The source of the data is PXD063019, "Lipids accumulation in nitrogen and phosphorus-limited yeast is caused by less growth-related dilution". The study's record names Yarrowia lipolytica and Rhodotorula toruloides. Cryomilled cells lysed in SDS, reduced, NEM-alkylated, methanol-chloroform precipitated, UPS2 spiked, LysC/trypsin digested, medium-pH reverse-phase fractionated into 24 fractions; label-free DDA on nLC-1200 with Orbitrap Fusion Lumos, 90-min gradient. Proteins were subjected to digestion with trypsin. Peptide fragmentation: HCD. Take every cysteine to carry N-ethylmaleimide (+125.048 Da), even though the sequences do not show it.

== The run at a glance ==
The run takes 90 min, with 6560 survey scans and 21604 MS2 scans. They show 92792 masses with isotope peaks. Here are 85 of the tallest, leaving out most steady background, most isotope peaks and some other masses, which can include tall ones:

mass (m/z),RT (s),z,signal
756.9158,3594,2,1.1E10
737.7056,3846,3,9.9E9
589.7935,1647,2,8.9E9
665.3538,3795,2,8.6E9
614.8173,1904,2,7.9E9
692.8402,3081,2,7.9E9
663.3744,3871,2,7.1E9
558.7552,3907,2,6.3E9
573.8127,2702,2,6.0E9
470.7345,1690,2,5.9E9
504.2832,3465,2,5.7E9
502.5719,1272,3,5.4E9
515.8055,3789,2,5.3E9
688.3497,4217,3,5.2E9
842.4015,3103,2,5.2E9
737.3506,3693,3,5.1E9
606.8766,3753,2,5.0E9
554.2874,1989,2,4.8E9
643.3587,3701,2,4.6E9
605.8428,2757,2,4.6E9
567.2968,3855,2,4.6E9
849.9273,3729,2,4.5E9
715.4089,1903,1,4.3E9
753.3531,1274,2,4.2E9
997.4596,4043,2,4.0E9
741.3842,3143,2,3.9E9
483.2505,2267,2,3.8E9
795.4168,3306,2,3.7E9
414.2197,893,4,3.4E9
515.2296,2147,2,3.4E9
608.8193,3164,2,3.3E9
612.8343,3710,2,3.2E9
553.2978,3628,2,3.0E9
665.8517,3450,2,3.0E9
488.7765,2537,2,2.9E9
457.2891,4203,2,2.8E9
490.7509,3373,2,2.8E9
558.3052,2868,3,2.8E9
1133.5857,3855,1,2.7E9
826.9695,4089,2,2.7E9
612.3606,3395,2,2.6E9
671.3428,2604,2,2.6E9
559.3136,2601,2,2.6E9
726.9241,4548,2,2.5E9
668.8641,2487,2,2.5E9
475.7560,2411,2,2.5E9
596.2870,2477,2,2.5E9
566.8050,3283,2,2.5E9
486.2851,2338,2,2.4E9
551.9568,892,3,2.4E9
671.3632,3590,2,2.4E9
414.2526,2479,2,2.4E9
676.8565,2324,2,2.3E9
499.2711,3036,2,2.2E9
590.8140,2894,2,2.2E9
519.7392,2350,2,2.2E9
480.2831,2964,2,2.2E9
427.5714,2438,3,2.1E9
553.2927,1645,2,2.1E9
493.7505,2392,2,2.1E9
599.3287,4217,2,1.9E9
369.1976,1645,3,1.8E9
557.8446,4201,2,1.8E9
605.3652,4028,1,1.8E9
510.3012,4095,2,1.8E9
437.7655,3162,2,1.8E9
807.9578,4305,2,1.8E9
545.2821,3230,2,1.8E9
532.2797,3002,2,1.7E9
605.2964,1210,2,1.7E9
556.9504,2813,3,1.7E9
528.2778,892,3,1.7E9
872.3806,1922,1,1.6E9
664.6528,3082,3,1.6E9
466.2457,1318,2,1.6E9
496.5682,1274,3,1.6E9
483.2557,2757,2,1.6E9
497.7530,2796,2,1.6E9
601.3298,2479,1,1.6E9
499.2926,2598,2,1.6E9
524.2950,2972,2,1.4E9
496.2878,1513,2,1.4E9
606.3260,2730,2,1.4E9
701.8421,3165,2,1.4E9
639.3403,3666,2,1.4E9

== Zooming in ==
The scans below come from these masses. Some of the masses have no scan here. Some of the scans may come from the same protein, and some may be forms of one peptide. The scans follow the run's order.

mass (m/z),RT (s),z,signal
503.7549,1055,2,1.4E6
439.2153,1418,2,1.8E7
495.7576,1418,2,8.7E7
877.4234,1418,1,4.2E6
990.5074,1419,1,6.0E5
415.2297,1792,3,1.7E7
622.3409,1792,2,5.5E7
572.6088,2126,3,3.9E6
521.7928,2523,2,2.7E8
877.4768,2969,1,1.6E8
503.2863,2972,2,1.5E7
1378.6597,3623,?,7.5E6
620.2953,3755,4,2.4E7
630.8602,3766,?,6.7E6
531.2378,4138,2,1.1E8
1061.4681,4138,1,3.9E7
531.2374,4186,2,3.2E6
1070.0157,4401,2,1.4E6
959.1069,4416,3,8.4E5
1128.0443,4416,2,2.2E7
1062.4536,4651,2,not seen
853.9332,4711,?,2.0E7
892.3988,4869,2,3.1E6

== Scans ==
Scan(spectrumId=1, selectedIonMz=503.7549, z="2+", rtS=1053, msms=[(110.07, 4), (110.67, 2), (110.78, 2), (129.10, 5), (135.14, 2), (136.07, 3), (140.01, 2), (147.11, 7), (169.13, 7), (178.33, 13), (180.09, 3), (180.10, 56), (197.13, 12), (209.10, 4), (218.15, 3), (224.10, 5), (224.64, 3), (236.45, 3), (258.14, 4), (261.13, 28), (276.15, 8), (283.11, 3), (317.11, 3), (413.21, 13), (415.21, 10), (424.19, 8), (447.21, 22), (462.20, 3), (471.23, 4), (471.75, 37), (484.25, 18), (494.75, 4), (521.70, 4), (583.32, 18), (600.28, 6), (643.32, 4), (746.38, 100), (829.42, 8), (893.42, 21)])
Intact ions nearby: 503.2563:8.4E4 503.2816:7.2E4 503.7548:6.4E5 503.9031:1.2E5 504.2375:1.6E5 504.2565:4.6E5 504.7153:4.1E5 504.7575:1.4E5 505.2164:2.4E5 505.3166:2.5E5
Matched peaks: imm H (110.07) | y1-H2O (129.10) | imm Y (136.07) | y1 (147.11) | b2-CH4SO (197.13) | internal AH (209.10) | y2-H2O (258.14) | b2 (261.13) | y2 (276.15) | y3 (413.21) | y7-CH4SO++ (415.21) | b3 (424.19) | y7++ (447.21) | internal YVAH (471.23) | prec-CH4SO++ (471.75) | y4 (484.25) | prec-H2O++ (494.75) | y5 (583.32) | y6 (746.38) | y7-CH4SO (829.42) | y7 (893.42)
Suggested sequence: LM[Oxidation]YVAHEK [0.99]
Source protein: BY PROTMAP: gi|342319354|gb|EGU11303.1| Fatty acid synthase [Rhodotorula glutinis ATCC 204091] (FGENESH: predicted gene_1.266, A0A0K3C7H0)

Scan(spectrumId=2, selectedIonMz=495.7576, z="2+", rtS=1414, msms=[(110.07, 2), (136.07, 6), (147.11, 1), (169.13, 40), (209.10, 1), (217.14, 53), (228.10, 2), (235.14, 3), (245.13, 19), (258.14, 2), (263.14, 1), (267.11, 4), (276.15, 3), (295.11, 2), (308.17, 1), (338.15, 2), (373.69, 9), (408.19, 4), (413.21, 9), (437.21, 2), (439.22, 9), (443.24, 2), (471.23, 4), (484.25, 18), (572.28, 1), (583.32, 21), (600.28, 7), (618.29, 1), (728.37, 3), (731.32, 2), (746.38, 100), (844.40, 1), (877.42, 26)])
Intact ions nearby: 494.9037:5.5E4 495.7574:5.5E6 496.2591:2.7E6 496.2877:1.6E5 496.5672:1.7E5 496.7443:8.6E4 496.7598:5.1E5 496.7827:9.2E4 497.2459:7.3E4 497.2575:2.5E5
Relative to scan 1, this peptide measures about 15.99 Da lighter. The peaks in common include that scan's y1, y2, y3, y4, y5 and y6. Shifted by that mass, divided by the ion's charge: that scan's b2 to 245.13, b3 to 408.19, y7 to 877.42, y7++ to 439.22.
Matched peaks: imm H (110.07) | imm Y (136.07) | y1 (147.11) | internal AH (209.10) | a2 (217.14) | internal YV-CO (235.14) | b2 (245.13) | y2-H2O (258.14) | internal YV (263.14) | y2 (276.15) | internal MY (295.11) | internal VAH (308.17) | internal AHE (338.15) | y6++ (373.69) | b3 (408.19) | y3 (413.21) | internal VAHE (437.21) | y7++ (439.22) | internal YVAH (471.23) | y4 (484.25) | y5 (583.32) | y6-H2O (728.37) | y6 (746.38) | b7 (844.40) | y7 (877.42)
Suggested sequence: LMYVAHEK [0.99]
Source protein: BY PROTMAP: gi|342319354|gb|EGU11303.1| Fatty acid synthase [Rhodotorula glutinis ATCC 204091] (FGENESH: predicted gene_1.266, A0A0K3C7H0)

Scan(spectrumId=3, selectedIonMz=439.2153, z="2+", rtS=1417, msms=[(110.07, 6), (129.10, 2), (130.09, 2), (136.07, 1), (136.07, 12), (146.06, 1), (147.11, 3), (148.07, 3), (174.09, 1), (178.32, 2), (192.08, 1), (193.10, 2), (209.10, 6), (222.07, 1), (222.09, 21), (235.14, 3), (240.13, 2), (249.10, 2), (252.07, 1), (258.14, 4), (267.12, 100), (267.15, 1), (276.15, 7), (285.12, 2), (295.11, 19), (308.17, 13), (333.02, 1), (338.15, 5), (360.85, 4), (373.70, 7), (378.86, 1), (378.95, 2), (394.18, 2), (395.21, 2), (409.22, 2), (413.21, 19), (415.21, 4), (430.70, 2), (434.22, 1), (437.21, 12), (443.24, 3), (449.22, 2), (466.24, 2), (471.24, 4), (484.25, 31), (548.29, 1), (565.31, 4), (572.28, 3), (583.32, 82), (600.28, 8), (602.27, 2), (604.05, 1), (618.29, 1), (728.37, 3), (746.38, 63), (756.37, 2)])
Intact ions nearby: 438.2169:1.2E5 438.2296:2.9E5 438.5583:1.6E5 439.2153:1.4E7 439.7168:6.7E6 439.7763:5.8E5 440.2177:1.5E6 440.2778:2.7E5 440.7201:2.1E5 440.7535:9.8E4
Compared with scan 2, the neutral mass is about 113.08 Da lighter. The two peak together, so the shorter may have broken off the longer in the ion source. Shared peaks include scan 2's y1, y2, y3, y4, y5, y6 and y6++. Moved by the same mass: scan 2's b3 to 295.11 (b2 here).
Matched peaks: imm H (110.07) | y1-H2O (129.10) | y1-NH3 (130.09) | imm Y (136.07) | y1 (147.11) | internal AH (209.10) | y2-H2O (258.14) | a2 (267.12) | y2 (276.15) | b2 (295.11) | internal VAH (308.17) | internal AHE (338.15) | y6++ (373.70) | b3 (394.18) | y3-H2O (395.21) | y3 (413.21) | prec-NH3++ (430.70) | internal VAHE (437.21) | y4-H2O (466.24) | internal YVAH (471.24) | y4 (484.25) | y5-H2O (565.31) | y5 (583.32) | b5 (602.27) | y6-H2O (728.37) | y6 (746.38)
Suggested sequence: MYVAHEK [0.99]
Source protein: BY PROTMAP: gi|342319354|gb|EGU11303.1| Fatty acid synthase [Rhodotorula glutinis ATCC 204091] (FGENESH: predicted gene_1.266, A0A0K3C7H0)

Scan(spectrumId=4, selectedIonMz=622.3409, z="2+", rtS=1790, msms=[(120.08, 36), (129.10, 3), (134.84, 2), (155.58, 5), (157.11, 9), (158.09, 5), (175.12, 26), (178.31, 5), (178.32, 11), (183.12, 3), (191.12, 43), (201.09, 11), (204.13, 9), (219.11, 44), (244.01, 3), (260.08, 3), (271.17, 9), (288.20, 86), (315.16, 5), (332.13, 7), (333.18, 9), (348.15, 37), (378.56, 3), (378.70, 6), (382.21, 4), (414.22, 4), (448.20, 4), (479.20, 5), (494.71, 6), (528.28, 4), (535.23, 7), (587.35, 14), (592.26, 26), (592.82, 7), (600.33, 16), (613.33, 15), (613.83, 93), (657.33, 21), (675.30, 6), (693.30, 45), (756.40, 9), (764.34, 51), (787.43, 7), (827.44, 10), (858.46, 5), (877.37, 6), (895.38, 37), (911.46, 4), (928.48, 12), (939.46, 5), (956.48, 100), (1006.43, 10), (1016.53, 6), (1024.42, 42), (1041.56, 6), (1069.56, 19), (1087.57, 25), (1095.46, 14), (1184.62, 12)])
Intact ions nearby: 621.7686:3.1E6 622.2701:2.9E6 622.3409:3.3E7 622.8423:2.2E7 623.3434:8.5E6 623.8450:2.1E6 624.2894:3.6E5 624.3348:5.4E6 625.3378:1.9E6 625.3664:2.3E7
Matched peaks: y1-H2O (157.11) | y1-NH3 (158.09) | y1 (175.12) | internal AE (201.09) | y2-NH3 (271.17) | y2 (288.20) | b8++ (378.70) | b9++ (414.22) | b6 (528.28) | y5 (587.35) | prec-H2O++ (613.33) | prec-NH3++ (613.83) | b7 (657.33) | b8 (756.40) | y7 (787.43) | b9 (827.44) | y8 (858.46) | a10 (928.48) | b10-NH3 (939.46) | b10 (956.48) | y10 (1016.53) | a11 (1041.56) | b11 (1069.56) | y11 (1087.57)
Suggested sequence: RAGTAAEVAELR [0.99]
Source protein: BY PROTMAP: gi|647401808|emb|CDR48163.1| RHTO0S16e02608g1_1 [Rhodosporidium toruloides] (FGENESH: predicted gene_2.224, A0A0K3C686)
Likely also present: FAEMATGSDEGK/2 at m/z 621.77, with y2 (204.13) | b2 (219.11) | y3 (333.18) | b3 (348.15) | b4 (479.20) | y5 (535.23) | y6 (592.26) | y7 (693.30) | y8 (764.34) | y9 (895.38) | y10 (1024.42) | y11 (1095.46)

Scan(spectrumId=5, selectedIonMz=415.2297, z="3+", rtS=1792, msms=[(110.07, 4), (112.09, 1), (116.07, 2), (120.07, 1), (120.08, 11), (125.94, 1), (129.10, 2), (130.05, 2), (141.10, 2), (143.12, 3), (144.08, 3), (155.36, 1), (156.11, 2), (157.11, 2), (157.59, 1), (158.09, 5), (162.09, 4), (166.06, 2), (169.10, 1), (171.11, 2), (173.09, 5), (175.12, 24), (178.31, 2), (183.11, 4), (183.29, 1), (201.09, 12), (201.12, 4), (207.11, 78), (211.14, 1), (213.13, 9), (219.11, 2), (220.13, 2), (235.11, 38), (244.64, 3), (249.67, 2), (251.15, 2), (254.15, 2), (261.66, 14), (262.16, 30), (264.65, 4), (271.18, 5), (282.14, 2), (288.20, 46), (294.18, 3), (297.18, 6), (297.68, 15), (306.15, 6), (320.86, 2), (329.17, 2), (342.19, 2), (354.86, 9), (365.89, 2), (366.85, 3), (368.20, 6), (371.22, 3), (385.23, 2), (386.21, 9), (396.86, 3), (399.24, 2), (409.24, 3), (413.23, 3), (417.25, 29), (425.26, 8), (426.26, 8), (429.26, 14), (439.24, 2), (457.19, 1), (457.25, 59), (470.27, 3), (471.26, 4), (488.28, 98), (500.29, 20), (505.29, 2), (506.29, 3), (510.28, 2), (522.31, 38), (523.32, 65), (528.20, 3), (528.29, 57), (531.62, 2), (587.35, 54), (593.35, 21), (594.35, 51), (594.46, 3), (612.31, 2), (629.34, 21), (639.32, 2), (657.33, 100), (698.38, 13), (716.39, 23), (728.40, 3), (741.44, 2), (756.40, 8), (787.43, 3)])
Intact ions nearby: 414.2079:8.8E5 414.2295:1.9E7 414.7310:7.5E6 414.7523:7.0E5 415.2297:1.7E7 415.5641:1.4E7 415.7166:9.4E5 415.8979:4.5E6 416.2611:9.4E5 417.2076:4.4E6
The same neutral mass as scan 4, at another charge and at about the same time. Shared peaks include scan 4's b6, b7, b8, y1, y2, y5 and y7.
Matched peaks: imm R-NH3 (112.09) | internal VA-CO (143.12) | y1-H2O (157.11) | y1-NH3 (158.09) | internal VA (171.11) | internal TA (173.09) | y1 (175.12) | internal AE (201.09) | b5-H2O++ (220.13) | y4++ (244.64) | b6++ (264.65) | y2-NH3 (271.18) | y2 (288.20) | y5++ (294.18) | b7++ (329.17) | b4-H2O (368.20) | b4 (386.21) | y3-H2O (399.24) | y3 (417.25) | a5 (429.26) | b5-H2O (439.24) | b5 (457.25) | y4-H2O (470.27) | y4-NH3 (471.26) | y4 (488.28) | a6 (500.29) | b6-H2O (510.28) | b6 (528.29) | y5 (587.35) | a7 (629.34) | b7-H2O (639.32) | b7 (657.33) | y6-H2O (698.38) | y6 (716.39) | a8 (728.40) | b8 (756.40) | y7 (787.43)
Suggested sequence: RAGTAAEVAELR [0.99]
Source protein: BY PROTMAP: gi|647401808|emb|CDR48163.1| RHTO0S16e02608g1_1 [Rhodosporidium toruloides] (FGENESH: predicted gene_2.224, A0A0K3C686)

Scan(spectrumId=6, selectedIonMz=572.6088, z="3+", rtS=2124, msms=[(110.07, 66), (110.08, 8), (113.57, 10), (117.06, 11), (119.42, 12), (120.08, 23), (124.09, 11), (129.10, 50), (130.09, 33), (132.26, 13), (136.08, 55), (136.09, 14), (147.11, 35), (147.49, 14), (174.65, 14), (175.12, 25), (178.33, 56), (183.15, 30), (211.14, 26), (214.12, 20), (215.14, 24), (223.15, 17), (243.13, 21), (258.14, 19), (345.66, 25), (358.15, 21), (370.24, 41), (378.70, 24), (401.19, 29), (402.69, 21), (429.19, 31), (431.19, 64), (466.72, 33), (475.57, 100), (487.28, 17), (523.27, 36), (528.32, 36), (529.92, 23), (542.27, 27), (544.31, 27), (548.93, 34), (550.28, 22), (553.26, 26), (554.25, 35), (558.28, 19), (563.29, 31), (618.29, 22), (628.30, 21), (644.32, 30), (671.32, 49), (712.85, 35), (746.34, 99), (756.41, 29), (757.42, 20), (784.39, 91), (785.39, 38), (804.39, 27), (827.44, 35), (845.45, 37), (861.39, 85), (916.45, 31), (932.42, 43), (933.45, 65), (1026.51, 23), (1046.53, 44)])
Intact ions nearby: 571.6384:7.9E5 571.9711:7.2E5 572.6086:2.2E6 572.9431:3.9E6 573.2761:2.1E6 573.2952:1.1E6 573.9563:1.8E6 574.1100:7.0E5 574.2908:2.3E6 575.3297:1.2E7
Matched peaks: imm H (110.07) | y1-H2O (129.10) | y1-NH3 (130.09) | imm Y (136.08) | y1 (147.11) | internal IE-CO (215.14) | internal IE (243.13) | y2-H2O (258.14) | y5++ (345.66) | a4 (401.19) | y7++ (402.69) | b4 (429.19) | y8++ (431.19) | y9++ (466.72) | y13+++ (475.57) | y10++ (523.27) | y14+++ (529.92) | b5 (542.27) | y15+++ (548.93) | y4 (553.26) | y12++ (644.32) | b6 (671.32) | y13++ (712.85) | a7 (756.41) | b7 (784.39) | y14-H2O++ (785.39) | y8 (861.39) | y9 (932.42) | b11 (1026.51)
Suggested sequence: AGYHIELAGGGHYNEK [0.99]
Source protein: BY PROTMAP: gi|342319354|gb|EGU11303.1| Fatty acid synthase [Rhodotorula glutinis ATCC 204091] (FGENESH: predicted gene_1.266, A0A0K3C7H0)

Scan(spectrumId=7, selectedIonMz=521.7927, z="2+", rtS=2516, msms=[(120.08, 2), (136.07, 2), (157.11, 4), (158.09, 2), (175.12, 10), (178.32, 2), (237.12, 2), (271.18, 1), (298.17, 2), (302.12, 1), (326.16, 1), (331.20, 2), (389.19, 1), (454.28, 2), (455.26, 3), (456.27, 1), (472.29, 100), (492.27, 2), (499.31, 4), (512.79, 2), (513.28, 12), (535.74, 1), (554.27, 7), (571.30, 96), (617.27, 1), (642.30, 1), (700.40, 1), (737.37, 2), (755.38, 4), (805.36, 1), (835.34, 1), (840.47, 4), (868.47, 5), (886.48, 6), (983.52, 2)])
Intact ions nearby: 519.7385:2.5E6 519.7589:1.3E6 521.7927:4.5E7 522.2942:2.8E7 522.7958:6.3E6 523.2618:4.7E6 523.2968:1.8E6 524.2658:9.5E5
Matched peaks: y1-H2O (157.11) | y1-NH3 (158.09) | y1 (175.12) | y2-NH3 (271.18) | b2-NH3 (326.16) | y4-H2O (454.28) | y4-NH3 (455.26) | b3 (456.27) | y4 (472.29) | prec-H2O++ (512.79) | prec-NH3++ (513.28) | b4-NH3 (554.27) | b4 (571.30) | y6 (700.40) | b6-H2O (737.37) | b6 (755.38) | a7 (840.47) | b7 (868.47) | y7 (886.48)
Suggested sequence: RWIDPSLR [0.99]
Source protein: BY PROTMAP: gi|342319354|gb|EGU11303.1| Fatty acid synthase [Rhodotorula glutinis ATCC 204091] (FGENESH: predicted gene_1.266, A0A0K3C7H0)

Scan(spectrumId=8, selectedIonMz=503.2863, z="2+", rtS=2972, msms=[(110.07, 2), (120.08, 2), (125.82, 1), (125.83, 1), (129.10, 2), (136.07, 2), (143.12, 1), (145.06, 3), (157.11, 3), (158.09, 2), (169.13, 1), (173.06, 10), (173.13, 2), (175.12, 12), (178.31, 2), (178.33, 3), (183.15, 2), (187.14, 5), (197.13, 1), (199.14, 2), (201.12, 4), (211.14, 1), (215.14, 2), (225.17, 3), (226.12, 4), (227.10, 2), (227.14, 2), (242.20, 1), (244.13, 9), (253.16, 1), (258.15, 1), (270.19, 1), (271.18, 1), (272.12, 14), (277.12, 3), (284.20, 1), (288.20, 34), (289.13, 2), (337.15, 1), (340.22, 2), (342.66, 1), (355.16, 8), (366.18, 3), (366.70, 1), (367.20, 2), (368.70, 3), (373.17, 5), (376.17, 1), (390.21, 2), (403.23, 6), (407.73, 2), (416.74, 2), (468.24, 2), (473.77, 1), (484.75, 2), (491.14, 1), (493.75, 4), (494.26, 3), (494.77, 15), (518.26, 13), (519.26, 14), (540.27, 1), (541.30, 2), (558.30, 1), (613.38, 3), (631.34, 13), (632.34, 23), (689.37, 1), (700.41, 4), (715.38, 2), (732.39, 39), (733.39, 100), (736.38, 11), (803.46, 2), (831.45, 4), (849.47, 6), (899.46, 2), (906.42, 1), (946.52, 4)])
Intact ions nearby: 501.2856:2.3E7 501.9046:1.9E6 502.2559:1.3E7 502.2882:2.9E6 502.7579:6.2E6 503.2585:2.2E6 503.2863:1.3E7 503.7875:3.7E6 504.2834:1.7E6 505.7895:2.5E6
Matched peaks: imm F (120.08) | y1-H2O (157.11) | y1-NH3 (158.09) | y1 (175.12) | a2 (242.20) | b2-NH3 (253.16) | b2 (270.19) | y2-NH3 (289.13) | y6++ (368.70) | y3-NH3 (376.17) | prec-NH3++ (494.77) | y4 (540.27) | b5 (613.38) | b6 (700.41) | y6 (736.38) | a7 (803.46) | b7 (831.45) | y7 (849.47)
Suggested sequence: RLPVFSMR [0.90]
Source protein: BY PROTMAP: gi|342319354|gb|EGU11303.1| Fatty acid synthase [Rhodotorula glutinis ATCC 204091] (FGENESH: predicted gene_1.266, A0A0K3C7H0)
Likely also present: DGVTLDDIR/2 at m/z 502.26, with b2 (173.06) | b3 (272.12) | y2 (288.20) | b4 (373.17) | y3 (403.23) | y4 (518.26) | y5 (631.34) | y6 (732.39)

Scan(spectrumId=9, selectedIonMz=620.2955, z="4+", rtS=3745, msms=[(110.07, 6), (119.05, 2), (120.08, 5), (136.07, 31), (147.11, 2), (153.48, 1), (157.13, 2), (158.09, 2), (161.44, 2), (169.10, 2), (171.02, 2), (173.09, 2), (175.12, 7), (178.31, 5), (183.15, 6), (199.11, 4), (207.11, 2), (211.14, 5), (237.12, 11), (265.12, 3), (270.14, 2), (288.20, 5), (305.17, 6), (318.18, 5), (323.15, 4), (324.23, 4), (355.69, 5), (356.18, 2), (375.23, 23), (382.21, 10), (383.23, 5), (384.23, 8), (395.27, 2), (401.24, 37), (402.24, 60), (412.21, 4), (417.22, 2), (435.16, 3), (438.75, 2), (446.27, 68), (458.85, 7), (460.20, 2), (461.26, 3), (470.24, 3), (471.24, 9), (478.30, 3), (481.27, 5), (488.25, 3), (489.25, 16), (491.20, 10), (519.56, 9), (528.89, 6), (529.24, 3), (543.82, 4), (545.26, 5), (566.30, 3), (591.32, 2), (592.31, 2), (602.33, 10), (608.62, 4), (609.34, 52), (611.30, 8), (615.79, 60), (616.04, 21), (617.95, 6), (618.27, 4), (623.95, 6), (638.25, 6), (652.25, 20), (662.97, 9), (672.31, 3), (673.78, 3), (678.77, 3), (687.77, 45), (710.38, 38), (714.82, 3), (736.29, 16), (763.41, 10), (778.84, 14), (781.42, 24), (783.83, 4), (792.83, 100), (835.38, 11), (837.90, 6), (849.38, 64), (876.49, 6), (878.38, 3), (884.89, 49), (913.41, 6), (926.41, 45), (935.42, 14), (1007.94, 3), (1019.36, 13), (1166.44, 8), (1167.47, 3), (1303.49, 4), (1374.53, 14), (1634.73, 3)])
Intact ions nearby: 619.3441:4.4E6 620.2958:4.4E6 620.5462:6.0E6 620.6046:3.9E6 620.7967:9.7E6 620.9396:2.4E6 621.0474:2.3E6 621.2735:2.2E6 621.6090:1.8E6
Matched peaks: imm H (110.07) | imm F (120.08) | imm Y (136.07) | a3 (158.09) | internal AP (169.10) | internal AT (173.09) | y1 (175.12) | internal PI-CO (183.15) | internal PI (211.14) | b6-H2O++ (265.12) | y2 (288.20) | y5++ (305.17) | b4 (323.15) | internal PIL (324.23) | y6++ (355.69) | y3 (375.23) | y7-H2O++ (382.21) | internal APIL (395.27) | y8-H2O++ (438.75) | y4 (446.27) | b12+++ (458.85) | b5 (460.20) | b13+++ (491.20) | b14+++ (528.89) | y10-H2O++ (543.82) | y5-NH3 (592.31) | y5 (609.34) | prec-H2O++++ (615.79) | prec-NH3++++ (616.04) | b17+++ (623.95) | b11++ (652.25) | b12-H2O++ (678.77) | b12++ (687.77) | y6 (710.38) | b13++ (736.29) | y7-H2O (763.41) | y7 (781.42) | b14-H2O++ (783.83) | b14++ (792.83) | b15++ (849.38) | y8-H2O (876.49) | b16++ (884.89) | b17-H2O++ (926.41) | b17++ (935.42) | b18-H2O++ (1007.94) | b9 (1019.36) | b10 (1166.44) | b11 (1303.49) | b12 (1374.53)
Suggested sequence: AGGHHSCEDFHAPILATYASIR [0.99]
Source protein: BY PROTMAP: gi|342319354|gb|EGU11303.1| Fatty acid synthase [Rhodotorula glutinis ATCC 204091] (FGENESH: predicted gene_1.266, A0A0K3C7H0)

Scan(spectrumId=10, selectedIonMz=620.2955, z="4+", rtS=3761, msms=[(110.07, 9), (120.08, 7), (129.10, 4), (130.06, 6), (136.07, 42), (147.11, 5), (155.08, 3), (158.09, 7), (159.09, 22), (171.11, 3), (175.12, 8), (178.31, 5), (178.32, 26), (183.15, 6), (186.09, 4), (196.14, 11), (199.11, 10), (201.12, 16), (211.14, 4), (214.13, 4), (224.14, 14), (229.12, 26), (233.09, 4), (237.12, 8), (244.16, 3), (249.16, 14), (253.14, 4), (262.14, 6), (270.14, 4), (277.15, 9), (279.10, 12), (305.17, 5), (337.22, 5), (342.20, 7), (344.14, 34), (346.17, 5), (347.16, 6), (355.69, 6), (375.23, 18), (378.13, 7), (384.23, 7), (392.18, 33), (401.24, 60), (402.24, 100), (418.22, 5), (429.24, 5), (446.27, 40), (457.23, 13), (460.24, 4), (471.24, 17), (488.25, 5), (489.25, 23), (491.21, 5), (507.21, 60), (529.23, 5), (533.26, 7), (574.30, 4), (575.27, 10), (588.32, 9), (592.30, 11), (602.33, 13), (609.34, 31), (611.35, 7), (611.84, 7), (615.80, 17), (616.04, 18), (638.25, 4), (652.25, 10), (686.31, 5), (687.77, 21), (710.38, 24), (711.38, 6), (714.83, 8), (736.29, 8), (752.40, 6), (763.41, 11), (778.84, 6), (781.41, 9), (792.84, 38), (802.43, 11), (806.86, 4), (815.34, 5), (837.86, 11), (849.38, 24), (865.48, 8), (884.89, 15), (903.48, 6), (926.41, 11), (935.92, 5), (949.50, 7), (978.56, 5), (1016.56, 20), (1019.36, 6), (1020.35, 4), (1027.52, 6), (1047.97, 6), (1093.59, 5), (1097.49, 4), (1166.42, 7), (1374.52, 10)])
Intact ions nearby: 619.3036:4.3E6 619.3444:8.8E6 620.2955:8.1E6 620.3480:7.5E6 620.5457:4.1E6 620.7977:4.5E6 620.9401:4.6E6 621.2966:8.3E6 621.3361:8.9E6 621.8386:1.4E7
Same precursor as scan 9 and at about the same time. Recurring here: that scan's y1, y3, y4, y5, y5++, y6, y6++ and y7.
Matched peaks: imm H (110.07) | imm F (120.08) | imm Y (136.07) | a3 (158.09) | y1 (175.12) | b3 (186.09) | y5++ (305.17) | y6++ (355.69) | y3 (375.23) | y4-NH3 (429.24) | y4 (446.27) | b6-H2O (529.23) | y5-NH3 (592.30) | y5 (609.34) | prec-H2O++++ (615.80) | prec-NH3++++ (616.04) | b11++ (652.25) | b12++ (687.77) | y6 (710.38) | b13++ (736.29) | y7-H2O (763.41) | y7 (781.41) | b14++ (792.84) | b15++ (849.38) | b16++ (884.89) | b17-H2O++ (926.41) | b9 (1019.36) | b10 (1166.42) | b12 (1374.52)
Suggested sequence: AGGHHSCEDFHAPILATYASIR [0.99]
Source protein: BY PROTMAP: gi|342319354|gb|EGU11303.1| Fatty acid synthase [Rhodotorula glutinis ATCC 204091] (FGENESH: predicted gene_1.266, A0A0K3C7H0)

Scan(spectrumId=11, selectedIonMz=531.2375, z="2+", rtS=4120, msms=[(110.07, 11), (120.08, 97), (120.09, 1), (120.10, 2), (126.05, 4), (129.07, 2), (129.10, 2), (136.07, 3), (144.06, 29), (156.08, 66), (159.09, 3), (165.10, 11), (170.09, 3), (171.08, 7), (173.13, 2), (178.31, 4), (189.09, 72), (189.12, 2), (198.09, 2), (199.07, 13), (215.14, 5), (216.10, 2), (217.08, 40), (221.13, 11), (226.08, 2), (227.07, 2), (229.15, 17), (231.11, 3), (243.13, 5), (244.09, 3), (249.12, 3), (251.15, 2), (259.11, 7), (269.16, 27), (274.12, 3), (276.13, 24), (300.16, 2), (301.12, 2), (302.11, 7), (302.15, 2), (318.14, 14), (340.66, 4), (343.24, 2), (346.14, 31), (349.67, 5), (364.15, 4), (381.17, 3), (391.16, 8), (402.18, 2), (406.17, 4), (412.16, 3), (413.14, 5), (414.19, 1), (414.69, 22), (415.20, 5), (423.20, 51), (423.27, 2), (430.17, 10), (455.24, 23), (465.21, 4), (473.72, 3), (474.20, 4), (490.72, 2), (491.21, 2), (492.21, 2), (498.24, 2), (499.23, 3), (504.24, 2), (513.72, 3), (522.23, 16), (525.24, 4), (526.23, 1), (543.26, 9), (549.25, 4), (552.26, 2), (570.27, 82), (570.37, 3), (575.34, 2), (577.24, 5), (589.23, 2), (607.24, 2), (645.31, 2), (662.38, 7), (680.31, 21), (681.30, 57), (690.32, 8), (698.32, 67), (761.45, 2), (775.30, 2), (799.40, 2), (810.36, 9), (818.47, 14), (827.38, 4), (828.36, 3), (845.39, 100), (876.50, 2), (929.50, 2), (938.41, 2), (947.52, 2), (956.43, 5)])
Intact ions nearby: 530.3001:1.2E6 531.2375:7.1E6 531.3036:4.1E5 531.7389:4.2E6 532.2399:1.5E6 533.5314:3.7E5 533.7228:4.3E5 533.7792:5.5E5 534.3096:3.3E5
Matched peaks: imm H (110.07) | imm F (120.08) | y1 (156.08) | imm W (159.09) | a2 (189.09) | b2-H2O (199.07) | internal QD-CO (216.10) | b2 (217.08) | internal TF-CO (221.13) | internal TF-H2O (231.11) | internal QD (244.09) | internal TF (249.12) | y2-H2O (251.15) | y2 (269.16) | internal DW-CO (274.12) | internal FQ (276.13) | internal DW (302.11) | y5-H2O++ (340.66) | b3-H2O (346.14) | y5++ (349.67) | b3 (364.15) | internal FQD (391.16) | y6-H2O++ (414.19) | y6-NH3++ (414.69) | internal DWL (415.20) | y6++ (423.20) | internal QDW (430.17) | y3 (455.24) | y7-NH3++ (465.21) | y7++ (473.72) | b4-H2O (474.20) | b4 (492.21) | prec-H2O++ (522.23) | internal QDWL (543.26) | y4-H2O (552.26) | y4 (570.27) | internal FQDW (577.24) | b5-H2O (589.23) | b5 (607.24) | y5-H2O (680.31) | y5-NH3 (681.30) | y5 (698.32) | b6-H2O (775.30) | y6-H2O (827.38) | y6-NH3 (828.36) | y6 (845.39)
Suggested sequence: DTFQDWLH [0.99]
Source protein: BY PROTMAP: gi|342319354|gb|EGU11303.1| Fatty acid synthase [Rhodotorula glutinis ATCC 204091] (FGENESH: predicted gene_1.266, A0A0K3C7H0)

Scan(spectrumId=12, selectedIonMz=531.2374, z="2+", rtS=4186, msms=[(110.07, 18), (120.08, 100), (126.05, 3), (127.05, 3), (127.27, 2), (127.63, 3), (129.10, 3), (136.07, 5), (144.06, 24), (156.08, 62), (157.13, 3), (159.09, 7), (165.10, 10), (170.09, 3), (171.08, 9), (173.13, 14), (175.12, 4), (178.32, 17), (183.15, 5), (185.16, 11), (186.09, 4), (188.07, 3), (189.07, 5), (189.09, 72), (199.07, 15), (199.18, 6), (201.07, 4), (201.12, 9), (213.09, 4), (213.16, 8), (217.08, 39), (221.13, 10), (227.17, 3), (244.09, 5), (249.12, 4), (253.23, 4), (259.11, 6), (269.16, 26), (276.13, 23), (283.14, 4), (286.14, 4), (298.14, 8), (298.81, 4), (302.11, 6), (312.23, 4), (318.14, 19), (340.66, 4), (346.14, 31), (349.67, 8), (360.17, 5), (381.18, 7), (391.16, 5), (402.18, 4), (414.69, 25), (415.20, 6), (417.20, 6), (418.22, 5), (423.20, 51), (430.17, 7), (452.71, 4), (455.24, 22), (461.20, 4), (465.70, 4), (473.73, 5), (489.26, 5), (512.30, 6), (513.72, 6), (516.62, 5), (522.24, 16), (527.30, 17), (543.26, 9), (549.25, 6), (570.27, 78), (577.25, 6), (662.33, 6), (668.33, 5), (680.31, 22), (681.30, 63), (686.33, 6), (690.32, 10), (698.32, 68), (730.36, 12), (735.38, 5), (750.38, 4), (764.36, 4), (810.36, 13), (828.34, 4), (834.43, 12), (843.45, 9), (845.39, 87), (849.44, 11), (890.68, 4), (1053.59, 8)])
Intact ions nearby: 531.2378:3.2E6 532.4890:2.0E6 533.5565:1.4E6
Same precursor as scan 11. The peaks in common include scan 11's y2, y3, y4, y5, y5++, y6, y6++ and y7++.
Matched peaks: imm H (110.07) | imm F (120.08) | y1 (156.08) | imm W (159.09) | a2 (189.09) | b2-H2O (199.07) | b2 (217.08) | internal TF-CO (221.13) | internal QD (244.09) | internal TF (249.12) | y2 (269.16) | internal FQ (276.13) | internal DW (302.11) | y5-H2O++ (340.66) | b3-H2O (346.14) | y5++ (349.67) | internal FQD (391.16) | y6-NH3++ (414.69) | internal DWL (415.20) | y6++ (423.20) | internal QDW (430.17) | y3 (455.24) | y7++ (473.73) | prec-H2O++ (522.24) | internal QDWL (543.26) | y4 (570.27) | y5-H2O (680.31) | y5-NH3 (681.30) | y5 (698.32) | y6 (845.39)
Suggested sequence: DTFQDWLH [0.99]
Source protein: BY PROTMAP: gi|342319354|gb|EGU11303.1| Fatty acid synthase [Rhodotorula glutinis ATCC 204091] (FGENESH: predicted gene_1.266, A0A0K3C7H0)

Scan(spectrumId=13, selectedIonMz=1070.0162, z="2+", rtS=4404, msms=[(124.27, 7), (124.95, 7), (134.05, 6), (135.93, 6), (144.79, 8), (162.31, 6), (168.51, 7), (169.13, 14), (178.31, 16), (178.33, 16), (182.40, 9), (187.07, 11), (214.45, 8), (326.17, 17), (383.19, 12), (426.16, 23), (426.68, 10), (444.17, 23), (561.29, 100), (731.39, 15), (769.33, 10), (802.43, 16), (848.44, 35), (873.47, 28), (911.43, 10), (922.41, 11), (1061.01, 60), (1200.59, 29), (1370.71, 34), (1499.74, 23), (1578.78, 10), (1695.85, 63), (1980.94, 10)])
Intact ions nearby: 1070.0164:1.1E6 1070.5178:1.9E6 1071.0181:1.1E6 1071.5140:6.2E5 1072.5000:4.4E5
Matched peaks: internal EG (187.07) | internal EPV (326.17) | internal GEPV (383.19) | b4-H2O (426.16) | b4 (444.17) | y5 (561.29) | y7 (731.39) | b7 (769.33) | y8 (802.43) | y16++ (848.44) | y9 (873.47) | b9-NH3 (922.41) | prec-H2O++ (1061.01) | y11 (1200.59) | y13 (1370.71) | y14 (1499.74) | y16 (1695.85)
Suggested sequence: QEGEPVEGLCVAAGIPSTEK [0.90]
Source protein: BY PROTMAP: gi|342319354|gb|EGU11303.1| Fatty acid synthase [Rhodotorula glutinis ATCC 204091] (FGENESH: predicted gene_1.266, A0A0K3C7H0)

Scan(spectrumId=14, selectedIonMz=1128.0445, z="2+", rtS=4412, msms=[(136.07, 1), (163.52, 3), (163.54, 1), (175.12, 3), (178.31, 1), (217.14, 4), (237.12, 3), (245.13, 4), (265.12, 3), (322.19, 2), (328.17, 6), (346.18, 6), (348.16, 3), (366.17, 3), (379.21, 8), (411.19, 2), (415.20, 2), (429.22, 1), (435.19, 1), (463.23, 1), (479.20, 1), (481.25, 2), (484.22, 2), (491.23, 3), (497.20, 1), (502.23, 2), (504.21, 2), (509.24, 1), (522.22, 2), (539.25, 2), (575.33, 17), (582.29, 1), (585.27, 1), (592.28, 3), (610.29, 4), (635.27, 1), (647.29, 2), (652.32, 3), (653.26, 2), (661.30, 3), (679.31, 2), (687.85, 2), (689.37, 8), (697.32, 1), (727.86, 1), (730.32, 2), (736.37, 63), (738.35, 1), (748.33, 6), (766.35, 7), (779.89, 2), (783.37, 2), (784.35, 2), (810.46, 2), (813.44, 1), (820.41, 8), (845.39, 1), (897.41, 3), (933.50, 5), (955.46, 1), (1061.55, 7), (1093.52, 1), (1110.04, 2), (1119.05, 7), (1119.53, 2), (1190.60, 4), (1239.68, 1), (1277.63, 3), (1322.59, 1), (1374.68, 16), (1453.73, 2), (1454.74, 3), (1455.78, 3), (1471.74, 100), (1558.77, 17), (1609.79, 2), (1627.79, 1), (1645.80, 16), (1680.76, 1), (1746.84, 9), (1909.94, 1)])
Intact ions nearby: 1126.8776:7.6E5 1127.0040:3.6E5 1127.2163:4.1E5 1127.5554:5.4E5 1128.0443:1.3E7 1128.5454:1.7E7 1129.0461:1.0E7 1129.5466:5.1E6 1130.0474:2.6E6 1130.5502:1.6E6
Matched peaks: imm Y (136.07) | y1 (175.12) | a2 (217.14) | internal TY-CO (237.12) | b2 (245.13) | internal TY (265.12) | y2 (322.19) | b3-H2O (328.17) | b3 (346.18) | internal TYT-H2O (348.16) | internal TYT (366.17) | y3 (379.21) | internal PPSE (411.19) | a4 (481.25) | b4-H2O (491.23) | internal EQIM (502.23) | b4 (509.24) | internal PPSEQ (539.25) | y5 (575.33) | a5 (582.29) | b5-H2O (592.28) | b5 (610.29) | b6-H2O (679.31) | y12++ (687.85) | y6 (689.37) | b6 (697.32) | y13-NH3++ (727.86) | y13++ (736.37) | b7-H2O (766.35) | y14++ (779.89) | b7 (784.35) | y7 (820.41) | y8 (933.50) | y17++ (955.46) | y9 (1061.55) | prec-H2O++ (1119.05) | prec-NH3++ (1119.53) | y10 (1190.60) | y11 (1277.63) | b12 (1322.59) | y12 (1374.68) | y13-H2O (1453.73) | y13-H2O iso1 (1454.74) | y13 (1471.74) | y14 (1558.77) | y15-H2O (1627.79) | y15 (1645.80) | b15 (1680.76) | y16 (1746.84)
Suggested sequence: MLTYTSSPPSEQIMNPVGFR [0.99]
Source protein: Mannose-6-phosphate isomerase (FGENESH: predicted gene_1.213, A0A0K3C6T1)

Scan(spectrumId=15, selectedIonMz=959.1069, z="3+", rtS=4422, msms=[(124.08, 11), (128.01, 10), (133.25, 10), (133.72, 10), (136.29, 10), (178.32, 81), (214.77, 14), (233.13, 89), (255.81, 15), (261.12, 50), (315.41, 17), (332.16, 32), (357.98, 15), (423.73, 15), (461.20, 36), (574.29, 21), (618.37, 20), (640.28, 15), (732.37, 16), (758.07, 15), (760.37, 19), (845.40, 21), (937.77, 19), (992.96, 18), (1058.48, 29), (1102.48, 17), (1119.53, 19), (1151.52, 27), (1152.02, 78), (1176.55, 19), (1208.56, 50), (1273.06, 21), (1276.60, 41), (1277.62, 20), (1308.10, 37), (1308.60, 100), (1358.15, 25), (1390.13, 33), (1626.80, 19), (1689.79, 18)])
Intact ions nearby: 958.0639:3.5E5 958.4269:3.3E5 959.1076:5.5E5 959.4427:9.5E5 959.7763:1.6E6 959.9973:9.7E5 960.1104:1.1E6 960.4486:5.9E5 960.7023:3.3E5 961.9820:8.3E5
Matched peaks: a2 (233.13) | b2 (261.12) | b3 (332.16) | b4 (461.20) | b5 (574.29) | a6 (732.37) | b6 (760.37) | y15++ (845.40) | y18++ (992.96) | y19++ (1058.48) | y20++ (1151.52) | y12 (1277.62) | y23++ (1308.10) | y23++ iso1 (1308.60) | y15 (1689.79)
Suggested sequence: PYAELWMGTHPSCPSTLM[Oxidation]ATGQDLK [0.90]
Source protein: Mannose-6-phosphate isomerase (FGENESH: predicted gene_1.213, A0A0K3C6T1)

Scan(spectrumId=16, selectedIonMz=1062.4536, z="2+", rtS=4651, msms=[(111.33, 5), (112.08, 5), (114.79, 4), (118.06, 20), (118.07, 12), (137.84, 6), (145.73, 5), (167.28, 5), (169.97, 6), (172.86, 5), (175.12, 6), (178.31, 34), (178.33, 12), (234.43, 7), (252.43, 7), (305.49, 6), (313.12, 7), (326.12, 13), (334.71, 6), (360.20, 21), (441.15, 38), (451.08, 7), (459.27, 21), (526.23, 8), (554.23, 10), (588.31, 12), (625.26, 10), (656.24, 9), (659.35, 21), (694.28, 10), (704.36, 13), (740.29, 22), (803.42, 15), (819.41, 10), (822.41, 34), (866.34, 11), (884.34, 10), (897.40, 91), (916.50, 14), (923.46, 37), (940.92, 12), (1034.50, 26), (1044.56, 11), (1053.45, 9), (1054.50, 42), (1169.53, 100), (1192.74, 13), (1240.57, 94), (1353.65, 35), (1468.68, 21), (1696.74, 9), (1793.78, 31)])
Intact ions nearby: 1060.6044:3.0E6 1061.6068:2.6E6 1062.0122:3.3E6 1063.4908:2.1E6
Matched peaks: y1 (175.12) | b4-H2O (313.12) | internal PC (326.12) | y3 (360.20) | internal PCD (441.15) | y4 (459.27) | internal PCDL (554.23) | y5 (588.31) | b6 (656.24) | y6 (659.35) | internal PCDLAD (740.29) | y7 (822.41) | b8-H2O (866.34) | b8 (884.34) | y15++ (897.40) | y8 (923.46) | y16++ (940.92) | prec-H2O++ (1053.45) | y9 (1054.50) | y10 (1169.53) | y11 (1240.57) | y12 (1353.65) | y13 (1468.68) | y14 (1696.74) | y15 (1793.78)
Suggested sequence: ADGSPCDLADMTYAEVNAR [0.99]
Source protein: BY PROTMAP: gi|342319354|gb|EGU11303.1| Fatty acid synthase [Rhodotorula glutinis ATCC 204091] (FGENESH: predicted gene_1.266, A0A0K3C7H0)

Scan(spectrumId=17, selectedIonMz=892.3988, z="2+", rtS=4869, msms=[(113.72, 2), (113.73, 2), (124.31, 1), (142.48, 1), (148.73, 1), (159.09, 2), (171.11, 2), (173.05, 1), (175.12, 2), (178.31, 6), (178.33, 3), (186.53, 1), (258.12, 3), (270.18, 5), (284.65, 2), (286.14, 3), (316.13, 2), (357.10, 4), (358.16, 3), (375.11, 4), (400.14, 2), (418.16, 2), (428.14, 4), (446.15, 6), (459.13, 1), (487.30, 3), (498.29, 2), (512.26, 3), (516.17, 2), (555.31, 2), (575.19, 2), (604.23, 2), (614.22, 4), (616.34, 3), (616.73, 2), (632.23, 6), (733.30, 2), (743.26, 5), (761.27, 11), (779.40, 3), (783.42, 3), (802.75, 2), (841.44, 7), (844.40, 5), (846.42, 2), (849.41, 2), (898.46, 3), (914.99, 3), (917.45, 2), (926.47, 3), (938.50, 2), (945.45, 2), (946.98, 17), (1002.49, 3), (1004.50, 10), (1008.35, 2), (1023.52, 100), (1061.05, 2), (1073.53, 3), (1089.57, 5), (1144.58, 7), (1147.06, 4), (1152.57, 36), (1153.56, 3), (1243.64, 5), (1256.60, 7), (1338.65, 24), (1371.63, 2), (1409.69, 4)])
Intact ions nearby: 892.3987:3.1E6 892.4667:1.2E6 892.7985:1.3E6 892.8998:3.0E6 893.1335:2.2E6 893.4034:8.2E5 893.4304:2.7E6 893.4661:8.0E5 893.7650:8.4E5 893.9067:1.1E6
Matched peaks: imm W (159.09) | b2 (173.05) | y1 (175.12) | internal AW (258.12) | internal WE (316.13) | b4-H2O (357.10) | b4 (375.11) | b5-H2O (428.14) | b5 (446.15) | y4 (487.30) | y8++ (512.26) | a6 (604.23) | b6-H2O (614.22) | y5 (616.34) | b6 (632.23) | b7-H2O (743.26) | b7 (761.27) | y6 (779.40) | y7 (926.47) | y8 (1023.52) | y9 (1152.57) | y10 (1338.65) | y11 (1409.69)
Suggested sequence: DGSDAWEPFYEQALR [0.99]
Source protein: BY PROTMAP: gi|342319354|gb|EGU11303.1| Fatty acid synthase [Rhodotorula glutinis ATCC 204091] (FGENESH: predicted gene_1.266, A0A0K3C7H0)

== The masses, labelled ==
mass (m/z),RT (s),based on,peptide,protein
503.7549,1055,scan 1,LM[Oxidation]YVAHEK,BY PROTMAP: gi|342319354|gb|EGU11303.1| Fatty acid synthase [Rhodotorula glutinis ATCC 204091] (A0A0K3C7H0)
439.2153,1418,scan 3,MYVAHEK,BY PROTMAP: gi|342319354|gb|EGU11303.1| Fatty acid synthase [Rhodotorula glutinis ATCC 204091] (A0A0K3C7H0)
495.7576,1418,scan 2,LMYVAHEK,BY PROTMAP: gi|342319354|gb|EGU11303.1| Fatty acid synthase [Rhodotorula glutinis ATCC 204091] (A0A0K3C7H0)
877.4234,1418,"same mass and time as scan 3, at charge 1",MYVAHEK,BY PROTMAP: gi|342319354|gb|EGU11303.1| Fatty acid synthase [Rhodotorula glutinis ATCC 204091] (A0A0K3C7H0)
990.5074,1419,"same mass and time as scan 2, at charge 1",LMYVAHEK,BY PROTMAP: gi|342319354|gb|EGU11303.1| Fatty acid synthase [Rhodotorula glutinis ATCC 204091] (A0A0K3C7H0)
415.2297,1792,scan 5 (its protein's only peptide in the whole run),RAGTAAEVAELR,BY PROTMAP: gi|647401808|emb|CDR48163.1| RHTO0S16e02608g1_1 [Rhodosporidium toruloides] (A0A0K3C686) (rests on one peptide)
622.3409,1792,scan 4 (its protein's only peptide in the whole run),RAGTAAEVAELR,BY PROTMAP: gi|647401808|emb|CDR48163.1| RHTO0S16e02608g1_1 [Rhodosporidium toruloides] (A0A0K3C686) (rests on one peptide)
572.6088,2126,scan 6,AGYHIELAGGGHYNEK,BY PROTMAP: gi|342319354|gb|EGU11303.1| Fatty acid synthase [Rhodotorula glutinis ATCC 204091] (A0A0K3C7H0)
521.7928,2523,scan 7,RWIDPSLR,BY PROTMAP: gi|342319354|gb|EGU11303.1| Fatty acid synthase [Rhodotorula glutinis ATCC 204091] (A0A0K3C7H0)
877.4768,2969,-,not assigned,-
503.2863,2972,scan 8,RLPVFSMR,BY PROTMAP: gi|342319354|gb|EGU11303.1| Fatty acid synthase [Rhodotorula glutinis ATCC 204091] (A0A0K3C7H0)
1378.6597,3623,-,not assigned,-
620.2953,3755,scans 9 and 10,AGGHHSCEDFHAPILATYASIR,BY PROTMAP: gi|342319354|gb|EGU11303.1| Fatty acid synthase [Rhodotorula glutinis ATCC 204091] (A0A0K3C7H0)
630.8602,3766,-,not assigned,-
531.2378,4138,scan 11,DTFQDWLH,BY PROTMAP: gi|342319354|gb|EGU11303.1| Fatty acid synthase [Rhodotorula glutinis ATCC 204091] (A0A0K3C7H0)
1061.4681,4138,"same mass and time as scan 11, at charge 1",DTFQDWLH,BY PROTMAP: gi|342319354|gb|EGU11303.1| Fatty acid synthase [Rhodotorula glutinis ATCC 204091] (A0A0K3C7H0)
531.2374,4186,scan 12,DTFQDWLH,BY PROTMAP: gi|342319354|gb|EGU11303.1| Fatty acid synthase [Rhodotorula glutinis ATCC 204091] (A0A0K3C7H0)
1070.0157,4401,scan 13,QEGEPVEGLCVAAGIPSTEK,BY PROTMAP: gi|342319354|gb|EGU11303.1| Fatty acid synthase [Rhodotorula glutinis ATCC 204091] (A0A0K3C7H0)
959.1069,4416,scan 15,PYAELWMGTHPSCPSTLM[Oxidation]ATGQDLK,Mannose-6-phosphate isomerase (A0A0K3C6T1)
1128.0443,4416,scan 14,MLTYTSSPPSEQIMNPVGFR,Mannose-6-phosphate isomerase (A0A0K3C6T1)
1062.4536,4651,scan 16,ADGSPCDLADMTYAEVNAR,BY PROTMAP: gi|342319354|gb|EGU11303.1| Fatty acid synthase [Rhodotorula glutinis ATCC 204091] (A0A0K3C7H0)
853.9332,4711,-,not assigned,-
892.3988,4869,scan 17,DGSDAWEPFYEQALR,BY PROTMAP: gi|342319354|gb|EGU11303.1| Fatty acid synthase [Rhodotorula glutinis ATCC 204091] (A0A0K3C7H0)

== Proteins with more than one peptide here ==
- Scans 1, 2, 3, 6, 7, 8, 9, 10, 11, 12, 13, 16 and 17: 10 peptides of BY PROTMAP: gi|342319354|gb|EGU11303.1| Fatty acid synthase [Rhodotorula glutinis ATCC 204091] (FGENESH: predicted gene_1.266, A0A0K3C7H0). These scans cover residues 90-97, 363-377, 494-501, 693-708, 752-771, 821-842, 993-1011 and 1015-1030 of its 1302 residues.
- Scans 14 and 15: 2 peptides of Mannose-6-phosphate isomerase (FGENESH: predicted gene_1.213, A0A0K3C6T1). These scans cover residues 45-69 and 311-330 of its 425 residues.